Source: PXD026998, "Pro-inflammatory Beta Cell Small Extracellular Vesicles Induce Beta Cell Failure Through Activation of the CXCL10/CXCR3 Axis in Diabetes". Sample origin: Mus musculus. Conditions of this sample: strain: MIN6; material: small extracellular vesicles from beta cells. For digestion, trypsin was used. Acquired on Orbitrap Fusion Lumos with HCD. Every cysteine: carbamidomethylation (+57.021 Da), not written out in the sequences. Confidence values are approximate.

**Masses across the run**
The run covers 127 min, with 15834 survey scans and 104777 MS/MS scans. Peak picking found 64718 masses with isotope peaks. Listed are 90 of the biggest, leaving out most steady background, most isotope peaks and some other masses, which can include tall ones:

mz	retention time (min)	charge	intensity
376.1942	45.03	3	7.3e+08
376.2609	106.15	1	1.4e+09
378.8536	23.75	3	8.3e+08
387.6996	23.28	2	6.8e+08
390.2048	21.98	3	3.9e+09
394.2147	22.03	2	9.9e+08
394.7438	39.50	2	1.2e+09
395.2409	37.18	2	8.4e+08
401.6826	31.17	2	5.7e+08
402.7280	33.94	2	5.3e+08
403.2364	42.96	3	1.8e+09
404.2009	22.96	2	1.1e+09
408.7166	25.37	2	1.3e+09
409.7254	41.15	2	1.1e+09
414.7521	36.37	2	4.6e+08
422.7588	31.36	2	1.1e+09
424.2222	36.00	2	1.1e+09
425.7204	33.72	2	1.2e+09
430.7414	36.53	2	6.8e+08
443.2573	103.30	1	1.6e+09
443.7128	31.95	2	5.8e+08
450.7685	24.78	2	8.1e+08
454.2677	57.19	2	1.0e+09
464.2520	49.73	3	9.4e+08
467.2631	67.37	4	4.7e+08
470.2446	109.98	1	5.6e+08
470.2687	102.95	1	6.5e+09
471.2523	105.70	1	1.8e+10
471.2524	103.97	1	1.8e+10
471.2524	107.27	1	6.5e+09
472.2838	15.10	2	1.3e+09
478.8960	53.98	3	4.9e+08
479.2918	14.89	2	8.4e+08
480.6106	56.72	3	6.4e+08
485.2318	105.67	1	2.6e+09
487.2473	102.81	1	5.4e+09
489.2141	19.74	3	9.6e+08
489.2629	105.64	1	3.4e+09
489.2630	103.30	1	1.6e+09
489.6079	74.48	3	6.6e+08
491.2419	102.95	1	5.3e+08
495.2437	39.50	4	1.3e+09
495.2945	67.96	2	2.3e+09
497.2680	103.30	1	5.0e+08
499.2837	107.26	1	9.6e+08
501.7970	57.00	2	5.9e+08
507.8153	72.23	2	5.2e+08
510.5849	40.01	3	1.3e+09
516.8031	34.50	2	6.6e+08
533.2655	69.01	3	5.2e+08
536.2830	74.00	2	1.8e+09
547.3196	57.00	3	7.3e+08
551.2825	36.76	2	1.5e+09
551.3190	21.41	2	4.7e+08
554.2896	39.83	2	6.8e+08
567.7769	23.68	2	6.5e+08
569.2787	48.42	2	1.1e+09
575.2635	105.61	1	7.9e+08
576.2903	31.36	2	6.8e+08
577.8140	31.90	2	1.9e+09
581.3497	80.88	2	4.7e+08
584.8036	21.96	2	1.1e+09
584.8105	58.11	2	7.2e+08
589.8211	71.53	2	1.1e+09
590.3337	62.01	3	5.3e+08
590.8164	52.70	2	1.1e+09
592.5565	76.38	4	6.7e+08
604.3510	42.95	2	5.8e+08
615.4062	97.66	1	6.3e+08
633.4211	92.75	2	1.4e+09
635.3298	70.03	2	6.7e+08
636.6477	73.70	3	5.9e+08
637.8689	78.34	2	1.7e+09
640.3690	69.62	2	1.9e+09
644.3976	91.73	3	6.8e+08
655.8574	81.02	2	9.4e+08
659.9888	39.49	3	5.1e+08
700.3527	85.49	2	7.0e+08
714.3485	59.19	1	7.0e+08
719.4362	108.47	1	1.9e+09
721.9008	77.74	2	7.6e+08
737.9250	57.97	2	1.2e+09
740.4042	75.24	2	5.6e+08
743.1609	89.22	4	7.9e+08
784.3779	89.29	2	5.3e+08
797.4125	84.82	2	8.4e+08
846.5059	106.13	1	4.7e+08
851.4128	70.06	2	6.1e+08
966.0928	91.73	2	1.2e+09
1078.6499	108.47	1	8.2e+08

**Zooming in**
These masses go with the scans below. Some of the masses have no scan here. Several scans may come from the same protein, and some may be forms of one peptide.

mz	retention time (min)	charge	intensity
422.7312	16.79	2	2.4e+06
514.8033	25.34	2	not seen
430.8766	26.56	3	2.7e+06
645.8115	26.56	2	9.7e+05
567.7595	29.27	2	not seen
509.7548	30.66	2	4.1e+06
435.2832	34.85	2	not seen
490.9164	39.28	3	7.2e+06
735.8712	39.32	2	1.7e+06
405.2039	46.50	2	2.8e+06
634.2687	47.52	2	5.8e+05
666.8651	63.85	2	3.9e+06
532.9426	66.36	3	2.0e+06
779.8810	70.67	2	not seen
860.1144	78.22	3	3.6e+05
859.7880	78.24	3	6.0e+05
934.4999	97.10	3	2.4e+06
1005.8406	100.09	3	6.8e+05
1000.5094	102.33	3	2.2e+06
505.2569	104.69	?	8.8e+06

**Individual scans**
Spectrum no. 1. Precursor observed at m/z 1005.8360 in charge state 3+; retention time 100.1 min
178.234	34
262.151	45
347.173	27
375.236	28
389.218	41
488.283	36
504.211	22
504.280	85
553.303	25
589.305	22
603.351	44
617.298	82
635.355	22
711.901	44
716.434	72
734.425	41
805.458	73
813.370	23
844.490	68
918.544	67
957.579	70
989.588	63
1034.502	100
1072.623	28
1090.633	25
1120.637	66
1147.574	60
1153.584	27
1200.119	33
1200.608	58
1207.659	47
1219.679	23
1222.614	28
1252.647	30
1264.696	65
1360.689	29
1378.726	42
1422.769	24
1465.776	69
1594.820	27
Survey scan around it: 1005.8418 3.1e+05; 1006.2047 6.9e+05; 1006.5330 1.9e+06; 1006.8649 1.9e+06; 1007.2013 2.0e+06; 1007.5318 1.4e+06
Identified fragments: 389.22 is y3 +NQK, 488.28 is y4 +V, 1034.50 is y9, 1147.57 is y10 +L, 1360.69 is y12 +NV, 1200.12 is y22++, 504.21 is b5, 617.30 is b6 +L, 553.30 is b6-CH4SO, 589.31 is a6
Best match: GM[Oxidation]VEALPDGLSVEDILNVLGM[Oxidation]ENVVNQK
How sure: fairly confident, 90%
Source protein: Secretogranin-2 (Scg2, Q03517)
Probably mixed in: VVHAVEVALATFNAESNGSYLQLVEISR/3 at m/z 1006.20, with 262.15 is y2, 375.24 is y3, 504.28 is y4, 603.35 is y5, 635.36 is b6, 716.43 is y6, 734.43 is b7, 805.46 is b8, 844.49 is y7, 918.54 is b9, 957.58 is y8, 1090.63 is b11, 1120.64 is y9, 1264.70 is y11, 1378.73 is y12, 1422.77 is b14

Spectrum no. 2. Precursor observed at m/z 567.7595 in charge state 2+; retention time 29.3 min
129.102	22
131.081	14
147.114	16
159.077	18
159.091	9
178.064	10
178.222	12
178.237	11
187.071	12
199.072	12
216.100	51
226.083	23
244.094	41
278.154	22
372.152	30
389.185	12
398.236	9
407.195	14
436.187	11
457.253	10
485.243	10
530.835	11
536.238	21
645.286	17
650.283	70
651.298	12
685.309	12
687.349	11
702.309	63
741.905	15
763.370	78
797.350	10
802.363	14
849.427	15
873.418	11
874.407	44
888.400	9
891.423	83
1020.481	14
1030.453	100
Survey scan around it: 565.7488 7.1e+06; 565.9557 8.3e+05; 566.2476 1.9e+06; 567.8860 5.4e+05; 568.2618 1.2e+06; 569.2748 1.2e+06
Identified fragments: 147.11 is y1 +K, 278.15 is y2 +M, 407.20 is y3 +E, 536.24 is y4 +E, 650.28 is y5 +N, 763.37 is y6 +I, 891.42 is y7 +Q, 1020.48 is y8 +E, 244.09 is b2 +NE, 372.15 is b3 +Q, 485.24 is b4 +I, 129.10 is y1-H2O, 389.19 is y3-H2O, 873.42 is y7-H2O, 874.41 is y7-NH3, 226.08 is b2-H2O, 216.10 is a2
Best match: NEQINEEMK
How sure: confident, 99%
Source protein: Secretogranin-2 (Scg2, Q03517)

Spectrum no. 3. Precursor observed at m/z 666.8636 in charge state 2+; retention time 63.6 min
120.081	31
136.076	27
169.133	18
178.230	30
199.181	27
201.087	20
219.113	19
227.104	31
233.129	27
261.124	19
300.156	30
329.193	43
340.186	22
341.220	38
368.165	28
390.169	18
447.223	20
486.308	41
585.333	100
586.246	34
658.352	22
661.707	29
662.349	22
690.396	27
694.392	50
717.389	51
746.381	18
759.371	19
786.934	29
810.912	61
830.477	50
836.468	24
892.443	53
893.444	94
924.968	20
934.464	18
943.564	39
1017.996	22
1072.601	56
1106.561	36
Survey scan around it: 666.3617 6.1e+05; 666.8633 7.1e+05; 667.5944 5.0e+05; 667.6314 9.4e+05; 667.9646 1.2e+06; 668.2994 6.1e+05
Identified fragments: 717.39 is y6, 830.48 is y7 +L, 943.56 is y8 +L, 1072.60 is y9 +E, 585.33 is y10++ +P, 261.12 is b2 +YP, 390.17 is b3 +E, 233.13 is a2, 658.35 is precursor-NH3++, 340.19 is internal PEL, 341.22 is internal LLN, 136.08 is Imm-Y
Best match: YPELLNTNQLK
How sure: confident, 99%
Source protein: Secretogranin-2 (Scg2, Q03517)

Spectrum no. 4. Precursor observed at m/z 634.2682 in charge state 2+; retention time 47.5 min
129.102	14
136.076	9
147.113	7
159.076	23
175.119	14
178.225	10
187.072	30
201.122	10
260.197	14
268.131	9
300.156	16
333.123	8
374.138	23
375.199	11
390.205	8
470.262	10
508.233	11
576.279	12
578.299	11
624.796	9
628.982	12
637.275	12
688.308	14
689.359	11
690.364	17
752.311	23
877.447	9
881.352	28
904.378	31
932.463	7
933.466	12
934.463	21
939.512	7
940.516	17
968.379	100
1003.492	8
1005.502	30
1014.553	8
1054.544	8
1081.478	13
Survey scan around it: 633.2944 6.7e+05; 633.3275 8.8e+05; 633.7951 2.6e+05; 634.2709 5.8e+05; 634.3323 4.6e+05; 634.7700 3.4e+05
Identified fragments: 175.12 is y1 +R, 508.23 is y3 +WM[Oxidation], 637.28 is y4 +E, 752.31 is y5 +D, 881.35 is y6 +E, 968.38 is y7 +S, 1081.48 is y8 +L, 187.07 is b2 +DA, 300.16 is b3 +L, 688.31 is y5-CH4SO, 904.38 is y7-CH4SO, 159.08 is a2, 201.12 is internal LS
Best match: DALSEDEWM[Oxidation]R
How sure: confident, 99%
Source protein: Secretogranin-2 (Scg2, Q03517)
Probably mixed in: CTAGWLADGSAR/2 at m/z 632.79, with 333.12 is b3, 576.28 is y6, 689.36 is y7, 932.46 is y9, 1003.49 is y10

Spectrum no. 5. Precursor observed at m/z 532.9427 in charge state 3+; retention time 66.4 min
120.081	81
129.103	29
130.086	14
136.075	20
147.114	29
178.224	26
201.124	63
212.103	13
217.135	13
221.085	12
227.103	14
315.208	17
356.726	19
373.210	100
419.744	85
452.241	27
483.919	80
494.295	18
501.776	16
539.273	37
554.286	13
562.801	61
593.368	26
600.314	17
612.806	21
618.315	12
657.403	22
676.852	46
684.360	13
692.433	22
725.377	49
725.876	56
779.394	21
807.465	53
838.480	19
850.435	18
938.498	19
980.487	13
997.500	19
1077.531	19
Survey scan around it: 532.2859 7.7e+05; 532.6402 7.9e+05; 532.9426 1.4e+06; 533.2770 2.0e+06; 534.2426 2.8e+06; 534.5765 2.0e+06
Identified fragments: 147.11 is y1 +K, 373.21 is y3 +PE, 779.39 is y6 +YKD, 850.44 is y7 +A, 997.50 is y8 +F, 676.85 is y11++ +NLQ, 725.38 is y12++ +P, 483.92 is y12+++, 600.31 is b5, 612.81 is b10++, 129.10 is y1-H2O, 130.09 is y1-NH3, 980.49 is y8-NH3, 554.29 is y9-H2O++, 217.14 is a2, 120.08 is Imm-F, 136.08 is Imm-Y, 725.88 is y12++ iso1
Best match: FPNLQFAYKDPEK
How sure: confident, 99%
Source protein: Structural maintenance of chromosomes protein 2 (Smc2, Q8CG48)

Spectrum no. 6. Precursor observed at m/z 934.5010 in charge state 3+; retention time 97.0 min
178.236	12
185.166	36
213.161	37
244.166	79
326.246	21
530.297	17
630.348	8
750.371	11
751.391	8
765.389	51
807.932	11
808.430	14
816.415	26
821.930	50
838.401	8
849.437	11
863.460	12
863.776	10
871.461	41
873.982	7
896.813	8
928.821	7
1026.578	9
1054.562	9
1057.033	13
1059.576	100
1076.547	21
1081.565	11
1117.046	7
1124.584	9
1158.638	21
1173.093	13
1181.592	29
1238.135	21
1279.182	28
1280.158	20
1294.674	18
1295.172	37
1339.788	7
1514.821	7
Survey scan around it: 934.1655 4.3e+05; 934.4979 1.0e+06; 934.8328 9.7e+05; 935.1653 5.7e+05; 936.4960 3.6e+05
Identified fragments: 244.17 is y2 +PK, 1158.64 is y10, 1514.82 is y13 +NEL, 1076.55 is b9, 765.39 is b13++, 821.93 is b14++ +L, 1279.18 is b22++, 1054.56 is y18-NH3++
Best match: VVSM[Oxidation]DKMLRPLNELLPLAYIEDPK picked at isotope +1
How sure: doubtful, 20%
Not ruled out: VVSMDKM[Oxidation]LRPLNELLPLAYIEDPK picked at isotope +1 (doubtful, 15%); none of these (leaning, 65%)
Source protein: Murinoglobulin-1 (Mug1, P28665), if the peptide is right

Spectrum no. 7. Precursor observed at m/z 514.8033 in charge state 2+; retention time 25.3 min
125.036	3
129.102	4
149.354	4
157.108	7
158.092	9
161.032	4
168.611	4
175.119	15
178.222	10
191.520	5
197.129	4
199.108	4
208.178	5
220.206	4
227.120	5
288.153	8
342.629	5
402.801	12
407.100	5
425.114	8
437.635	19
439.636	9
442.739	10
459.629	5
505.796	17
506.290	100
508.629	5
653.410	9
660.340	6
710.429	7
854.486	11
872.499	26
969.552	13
Identified fragments: 175.12 is y1 +R, 660.34 is y7, 872.50 is y9 +LV, 653.41 is b6, 710.43 is b7 +G, 854.49 is b9 +SG, 157.11 is y1-H2O, 158.09 is y1-NH3, 505.80 is precursor-H2O++, 506.29 is precursor-NH3++
Best match: RLVNAVGSGR
How sure: confident, 98%
Source protein: Secretogranin-2 (Scg2, Q03517)

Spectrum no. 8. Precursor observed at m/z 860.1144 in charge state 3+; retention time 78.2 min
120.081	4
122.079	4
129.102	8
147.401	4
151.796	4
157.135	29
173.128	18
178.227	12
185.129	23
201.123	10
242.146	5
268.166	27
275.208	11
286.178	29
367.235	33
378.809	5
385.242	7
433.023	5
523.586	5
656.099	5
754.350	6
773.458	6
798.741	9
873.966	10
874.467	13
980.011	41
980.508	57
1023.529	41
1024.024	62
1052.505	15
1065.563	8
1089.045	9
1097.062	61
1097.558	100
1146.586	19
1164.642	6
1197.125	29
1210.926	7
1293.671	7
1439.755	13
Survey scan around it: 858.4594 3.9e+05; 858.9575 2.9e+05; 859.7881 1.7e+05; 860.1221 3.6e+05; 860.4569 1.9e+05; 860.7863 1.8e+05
Identified fragments: 275.21 is y2 +KK, 773.46 is y7, 1065.56 is y9 +EY, 1164.64 is y10 +V, 1439.76 is y12 +FQ, 873.97 is y15++ +GHL, 980.01 is y17++ +PD, 1023.53 is y18++ +S, 1097.06 is y19++ +F, 1146.59 is y20++ +V, 1197.13 is y21++ +T, 185.13 is b2 +AI, 286.18 is b3 +T, 385.24 is b4 +V, 129.10 is y1-H2O, 268.17 is b3-H2O, 367.24 is b4-H2O, 157.14 is a2, 173.13 is internal TV-CO, 201.12 is internal TV, 120.08 is Imm-F, 874.47 is y15++ iso1, 980.51 is y17++ iso1, 1024.02 is y18++ iso1, 1097.56 is y19++ iso1
Best match: AITVFSPDGHLFQVEYAQEAVKK picked at isotope +1
How sure: fairly confident, 90%
Source protein: Proteasome subunit alpha type-7 (Psma7, Q9Z2U0) (or a close relative)

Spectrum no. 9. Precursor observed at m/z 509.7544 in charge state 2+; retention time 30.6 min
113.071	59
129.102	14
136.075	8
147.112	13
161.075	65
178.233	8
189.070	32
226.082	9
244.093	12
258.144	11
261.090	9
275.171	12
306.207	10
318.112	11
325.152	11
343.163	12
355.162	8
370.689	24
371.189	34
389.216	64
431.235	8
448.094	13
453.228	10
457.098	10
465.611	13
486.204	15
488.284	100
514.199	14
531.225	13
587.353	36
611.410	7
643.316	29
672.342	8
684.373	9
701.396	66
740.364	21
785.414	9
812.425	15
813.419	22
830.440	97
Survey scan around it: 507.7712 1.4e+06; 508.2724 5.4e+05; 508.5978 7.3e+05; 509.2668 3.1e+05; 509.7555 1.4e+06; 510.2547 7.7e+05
Identified fragments: 147.11 is y1 +K, 275.17 is y2 +Q, 389.22 is y3 +N, 488.28 is y4 +V, 587.35 is y5 +V, 701.40 is y6 +N, 830.44 is y7 +E, 189.07 is b2 +GM, 318.11 is b3 +E, 531.23 is b5 +NV, 129.10 is y1-H2O, 258.14 is y2-NH3, 684.37 is y6-NH3, 812.43 is y7-H2O, 813.42 is y7-NH3, 514.20 is b5-NH3, 161.08 is a2, 226.08 is internal EN-H2O, 244.09 is internal EN, 261.09 is internal ME, 325.15 is internal ENV-H2O, 343.16 is internal ENV
Best match: GMENVVNQK
How sure: confident, 99%
Source protein: Secretogranin-2 (Scg2, Q03517)

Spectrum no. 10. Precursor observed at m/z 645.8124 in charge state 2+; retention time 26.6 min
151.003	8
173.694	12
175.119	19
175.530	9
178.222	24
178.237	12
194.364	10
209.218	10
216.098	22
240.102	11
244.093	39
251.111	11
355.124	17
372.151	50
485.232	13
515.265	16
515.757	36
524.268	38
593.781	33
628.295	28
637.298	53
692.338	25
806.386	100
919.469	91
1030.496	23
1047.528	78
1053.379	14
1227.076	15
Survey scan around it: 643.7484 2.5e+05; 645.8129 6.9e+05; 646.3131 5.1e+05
Against scan 2, this peptide measures about 156.11 Da heavier. Recurring here: scan 2's b2, b3 and b4. Shifted by that mass: scan 2's y4 to 692.34 (y5 here), y5 to 806.39 (y6 here), y6 to 919.47 (y7 here), y7 to 1047.53 (y8 here).
Identified fragments: 175.12 is y1 +R, 692.34 is y5, 806.39 is y6 +N, 919.47 is y7 +I, 1047.53 is y8 +Q, 524.27 is y8++, 244.09 is b2 +NE, 372.15 is b3 +Q, 485.23 is b4 +I, 1030.50 is y8-NH3, 515.27 is y8-H2O++, 515.76 is y8-NH3++, 355.12 is b3-NH3, 216.10 is a2, 637.30 is precursor-NH3++
Best match: NEQINEEMKR
How sure: confident, 99%
Source protein: Secretogranin-2 (Scg2, Q03517)

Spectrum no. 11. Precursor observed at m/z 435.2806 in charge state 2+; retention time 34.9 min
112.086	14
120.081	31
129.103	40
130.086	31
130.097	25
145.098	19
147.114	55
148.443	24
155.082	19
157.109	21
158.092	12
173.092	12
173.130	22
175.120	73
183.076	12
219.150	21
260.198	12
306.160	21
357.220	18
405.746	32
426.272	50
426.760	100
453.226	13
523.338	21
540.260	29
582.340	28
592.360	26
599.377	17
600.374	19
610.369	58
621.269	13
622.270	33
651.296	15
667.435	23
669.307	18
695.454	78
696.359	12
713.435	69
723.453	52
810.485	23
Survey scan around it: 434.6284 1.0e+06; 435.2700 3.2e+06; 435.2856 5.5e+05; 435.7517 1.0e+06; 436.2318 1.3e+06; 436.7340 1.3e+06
Identified fragments: 147.11 is y1 +K, 260.20 is y2 +L, 600.37 is y6, 523.34 is b5, 610.37 is b6 +S, 723.45 is b7 +L, 129.10 is y1-H2O, 130.09 is y1-NH3, 695.45 is y7-H2O, 592.36 is b6-H2O, 112.09 is Imm-R-NH3
Best match: RIPVGSLK
How sure: fairly confident, 90%
Source protein: Secretogranin-2 (Scg2, Q03517)

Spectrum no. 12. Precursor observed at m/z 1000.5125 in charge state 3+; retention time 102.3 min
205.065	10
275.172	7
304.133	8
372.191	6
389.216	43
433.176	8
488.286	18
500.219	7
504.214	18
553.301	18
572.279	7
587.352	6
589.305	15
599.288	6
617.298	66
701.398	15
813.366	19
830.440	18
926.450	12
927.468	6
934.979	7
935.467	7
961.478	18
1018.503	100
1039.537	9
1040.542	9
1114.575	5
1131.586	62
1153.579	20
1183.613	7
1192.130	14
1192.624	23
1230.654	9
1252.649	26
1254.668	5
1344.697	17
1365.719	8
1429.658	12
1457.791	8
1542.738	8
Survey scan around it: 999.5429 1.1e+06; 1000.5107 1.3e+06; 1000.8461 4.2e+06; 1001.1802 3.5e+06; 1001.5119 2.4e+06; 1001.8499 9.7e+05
Against scan 1, the neutral mass is about 15.97 Da lighter. The peaks in common include that scan's b5, b6, y3 and y4. Shifted by that mass: scan 1's y10 to 1131.59, y12 to 1344.70.
Identified fragments: 275.17 is y2 +QK, 389.22 is y3 +N, 488.29 is y4 +V, 587.35 is y5 +V, 701.40 is y6 +N, 830.44 is y7 +E, 961.48 is y8 +M, 1018.50 is y9 +G, 1131.59 is y10 +L, 1230.65 is y11 +V, 1344.70 is y12 +N, 1457.79 is y13 +L, 205.07 is b2 +GM[Oxidation], 304.13 is b3 +V, 433.18 is b4 +E, 504.21 is b5 +A, 617.30 is b6 +L, 1429.66 is b14, 1542.74 is b15 +I, 372.19 is y3-NH3, 1183.61 is y22-NH3++, 553.30 is b6-CH4SO, 599.29 is b6-H2O, 589.31 is a6
Best match: GM[Oxidation]VEALPDGLSVEDILNVLGMENVVNQK
How sure: confident, 99%
Source protein: Secretogranin-2 (Scg2, Q03517)

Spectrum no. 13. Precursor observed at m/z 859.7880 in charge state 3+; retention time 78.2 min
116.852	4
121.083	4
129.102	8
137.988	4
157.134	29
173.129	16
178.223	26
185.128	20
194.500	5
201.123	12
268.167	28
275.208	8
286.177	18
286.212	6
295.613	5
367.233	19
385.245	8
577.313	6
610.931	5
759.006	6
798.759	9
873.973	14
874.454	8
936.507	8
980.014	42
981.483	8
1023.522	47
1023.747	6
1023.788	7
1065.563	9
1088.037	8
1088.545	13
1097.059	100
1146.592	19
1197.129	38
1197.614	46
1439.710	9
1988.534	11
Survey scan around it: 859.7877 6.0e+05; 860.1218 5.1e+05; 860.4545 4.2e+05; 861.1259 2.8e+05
Identified fragments: 275.21 is y2 +KK, 936.51 is y8, 1065.56 is y9 +E, 873.97 is y15++, 980.01 is y17++ +PD, 1023.52 is y18++ +S, 1097.06 is y19++ +F, 1146.59 is y20++ +V, 1197.13 is y21++ +T, 185.13 is b2 +AI, 286.18 is b3 +T, 385.25 is b4 +V, 129.10 is y1-H2O, 1088.04 is y19-H2O++, 1088.55 is y19-NH3++, 268.17 is b3-H2O, 367.23 is b4-H2O, 157.13 is a2, 173.13 is internal TV-CO, 201.12 is internal TV
Best match: AITVFSPDGHLFQVEYAQEAVKK
How sure: fairly confident, 90%
Source protein: Proteasome subunit alpha type-7 (Psma7, Q9Z2U0) (or a close relative)

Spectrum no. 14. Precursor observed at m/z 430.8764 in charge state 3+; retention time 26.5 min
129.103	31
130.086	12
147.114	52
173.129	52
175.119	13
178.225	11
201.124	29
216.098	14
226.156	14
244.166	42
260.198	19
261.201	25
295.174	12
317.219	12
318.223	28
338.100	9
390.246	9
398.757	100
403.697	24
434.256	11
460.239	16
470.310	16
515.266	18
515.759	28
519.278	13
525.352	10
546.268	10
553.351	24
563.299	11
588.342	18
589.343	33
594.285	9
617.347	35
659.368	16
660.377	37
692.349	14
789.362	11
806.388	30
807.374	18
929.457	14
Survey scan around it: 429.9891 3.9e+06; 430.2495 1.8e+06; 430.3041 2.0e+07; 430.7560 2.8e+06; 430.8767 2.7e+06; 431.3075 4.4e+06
Same neutral mass as scan 10, at another charge and at about the same time. Recurring here: that scan's y1, y5 and y6.
Identified fragments: 175.12 is y1 +R, 434.26 is y3 +MK, 563.30 is y4 +E, 692.35 is y5 +E, 806.39 is y6 +N, 403.70 is y6++, 460.24 is y7++ +I, 546.27 is y4-NH3, 789.36 is y6-NH3, 515.27 is y8-H2O++, 515.76 is y8-NH3++, 216.10 is a2
Best match: NEQINEEMKR
How sure: confident, 99%
Source protein: Secretogranin-2 (Scg2, Q03517)

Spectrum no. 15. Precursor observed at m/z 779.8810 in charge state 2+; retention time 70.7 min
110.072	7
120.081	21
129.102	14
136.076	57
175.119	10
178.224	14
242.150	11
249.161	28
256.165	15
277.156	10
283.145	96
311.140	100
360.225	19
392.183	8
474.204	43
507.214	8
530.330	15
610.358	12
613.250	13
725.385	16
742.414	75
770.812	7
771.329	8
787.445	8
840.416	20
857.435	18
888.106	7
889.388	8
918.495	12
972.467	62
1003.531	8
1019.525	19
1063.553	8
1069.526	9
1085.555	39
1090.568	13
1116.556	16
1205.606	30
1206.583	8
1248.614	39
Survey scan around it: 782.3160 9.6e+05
Identified fragments: 360.23 is y3 +KVN, 530.33 is y5 +GL, 742.41 is y7 +PD, 857.44 is y8 +D, 972.47 is y9 +D, 1085.56 is y10 +I, 1248.61 is y11 +Y, 311.14 is b2 +FY, 474.20 is b3 +Y, 725.39 is y7-NH3, 840.42 is y8-NH3, 283.15 is a2, 249.16 is internal YI-CO, 277.16 is internal YI, 392.18 is internal YID, 507.21 is internal YIDD, 610.36 is internal PDGLKV, 120.08 is Imm-F, 136.08 is Imm-Y
Best match: FYYIDDPDGLKVN
How sure: confident, 99%

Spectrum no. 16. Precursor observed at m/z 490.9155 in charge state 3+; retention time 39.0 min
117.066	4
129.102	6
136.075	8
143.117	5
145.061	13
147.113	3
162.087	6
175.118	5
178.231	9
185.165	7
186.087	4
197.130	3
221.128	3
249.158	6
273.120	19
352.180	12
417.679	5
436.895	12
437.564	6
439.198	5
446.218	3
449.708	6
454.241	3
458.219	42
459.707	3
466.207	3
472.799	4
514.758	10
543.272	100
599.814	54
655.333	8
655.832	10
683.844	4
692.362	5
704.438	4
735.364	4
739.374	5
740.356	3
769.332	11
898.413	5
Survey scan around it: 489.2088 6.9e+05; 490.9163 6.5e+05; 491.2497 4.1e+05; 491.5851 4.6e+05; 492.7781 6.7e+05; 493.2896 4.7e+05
Identified fragments: 175.12 is y1 +R, 352.18 is y5++, 458.22 is y7++ +PD, 514.76 is y8++ +L, 543.27 is y9++ +G, 599.81 is y10++ +L, 692.36 is y12++ +GQ, 145.06 is b2 +SG, 273.12 is b3 +Q, 898.41 is y7-NH3, 449.71 is y7-NH3++, 655.33 is y11-NH3++, 683.84 is y12-NH3++, 117.07 is a2, 186.09 is internal GQ, 655.83 is y11-NH3++ iso1
Best match: SGQLGLPDEENRR
How sure: confident, 99%
Source protein: Secretogranin-2 (Scg2, Q03517)

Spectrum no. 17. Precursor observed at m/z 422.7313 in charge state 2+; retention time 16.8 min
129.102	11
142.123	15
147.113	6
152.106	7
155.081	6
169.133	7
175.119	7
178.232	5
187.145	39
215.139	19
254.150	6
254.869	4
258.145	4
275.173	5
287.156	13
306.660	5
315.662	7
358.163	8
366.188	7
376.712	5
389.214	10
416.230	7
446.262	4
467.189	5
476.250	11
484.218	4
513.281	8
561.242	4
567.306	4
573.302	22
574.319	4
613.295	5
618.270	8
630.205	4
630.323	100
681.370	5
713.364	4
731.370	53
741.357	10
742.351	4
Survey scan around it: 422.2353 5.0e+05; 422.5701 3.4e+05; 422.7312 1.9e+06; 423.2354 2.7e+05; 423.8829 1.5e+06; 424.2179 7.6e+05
Identified fragments: 147.11 is y1 +K, 275.17 is y2 +Q, 389.21 is y3 +N, 476.25 is y4 +S, 573.30 is y5 +P, 287.16 is y5++, 630.32 is y6 +G, 315.66 is y6++, 731.37 is y7 +T, 366.19 is y7++, 215.14 is b2 +LT, 129.10 is y1-H2O, 258.15 is y2-NH3, 613.30 is y6-NH3, 306.66 is y6-H2O++, 713.36 is y7-H2O, 254.15 is b3-H2O, 187.15 is a2, 155.08 is internal GP
Best match: LTGPSNQK
How sure: confident, 98%
Source protein: Secretogranin-2 (Scg2, Q03517)

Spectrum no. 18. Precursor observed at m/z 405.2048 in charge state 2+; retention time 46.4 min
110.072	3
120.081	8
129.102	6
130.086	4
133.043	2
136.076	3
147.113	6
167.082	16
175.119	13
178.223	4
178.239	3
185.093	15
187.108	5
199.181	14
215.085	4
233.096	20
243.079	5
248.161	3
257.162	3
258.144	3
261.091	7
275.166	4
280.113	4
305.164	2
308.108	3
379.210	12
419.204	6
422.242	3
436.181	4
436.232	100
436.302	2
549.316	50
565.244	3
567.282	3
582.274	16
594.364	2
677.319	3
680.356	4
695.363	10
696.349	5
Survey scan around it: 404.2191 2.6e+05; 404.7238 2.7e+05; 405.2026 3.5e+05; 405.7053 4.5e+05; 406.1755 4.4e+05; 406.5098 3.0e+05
Identified fragments: 175.12 is y1 +R, 379.21 is y3 +GF, 436.23 is y4 +G, 549.32 is y5 +I, 680.36 is y6 +M, 261.09 is b2 +EM, 305.16 is y2-NH3, 419.20 is y4-NH3, 243.08 is b2-H2O, 233.10 is a2, 120.08 is Imm-F
Best match: EMIGGFR
How sure: confident, 99%

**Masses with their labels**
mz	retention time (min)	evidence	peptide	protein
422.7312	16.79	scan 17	LTGPSNQK	Scg2
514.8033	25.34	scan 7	RLVNAVGSGR	Scg2
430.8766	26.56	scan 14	NEQINEEMKR	Scg2
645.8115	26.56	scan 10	NEQINEEMKR	Scg2
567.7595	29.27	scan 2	NEQINEEMK	Scg2
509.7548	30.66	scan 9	GMENVVNQK	Scg2
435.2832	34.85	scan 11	RIPVGSLK	Scg2
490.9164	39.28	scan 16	SGQLGLPDEENRR	Scg2
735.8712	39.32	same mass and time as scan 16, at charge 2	SGQLGLPDEENRR	Scg2
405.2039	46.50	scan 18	EMIGGFR	-
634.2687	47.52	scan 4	DALSEDEWM[Oxidation]R	Scg2
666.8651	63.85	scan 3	YPELLNTNQLK	Scg2
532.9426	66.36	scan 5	FPNLQFAYKDPEK	Smc2
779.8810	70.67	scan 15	FYYIDDPDGLKVN	-
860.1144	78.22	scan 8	AITVFSPDGHLFQVEYAQEAVKK picked at isotope +1	Psma7 (or a close relative)
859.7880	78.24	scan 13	AITVFSPDGHLFQVEYAQEAVKK	Psma7 (or a close relative)
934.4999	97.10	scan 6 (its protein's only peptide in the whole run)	VVSM[Oxidation]DKMLRPLNELLPLAYIEDPK picked at isotope +1 (only a guess)	Mug1, if the peptide is right (rests on one peptide)
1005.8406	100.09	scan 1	GM[Oxidation]VEALPDGLSVEDILNVLGM[Oxidation]ENVVNQK	Scg2
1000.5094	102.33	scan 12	GM[Oxidation]VEALPDGLSVEDILNVLGMENVVNQK	Scg2
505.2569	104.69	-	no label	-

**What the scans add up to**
- Scans 1, 2, 3, 4, 7, 9, 10, 11, 12, 14, 16 and 17: 10 peptides of Secretogranin-2 (Scg2, Q03517). These scans cover residues 105-114, 210-217, 277-299, 318-327, 424-451, 515-525 and 568-575 of its 617 residues.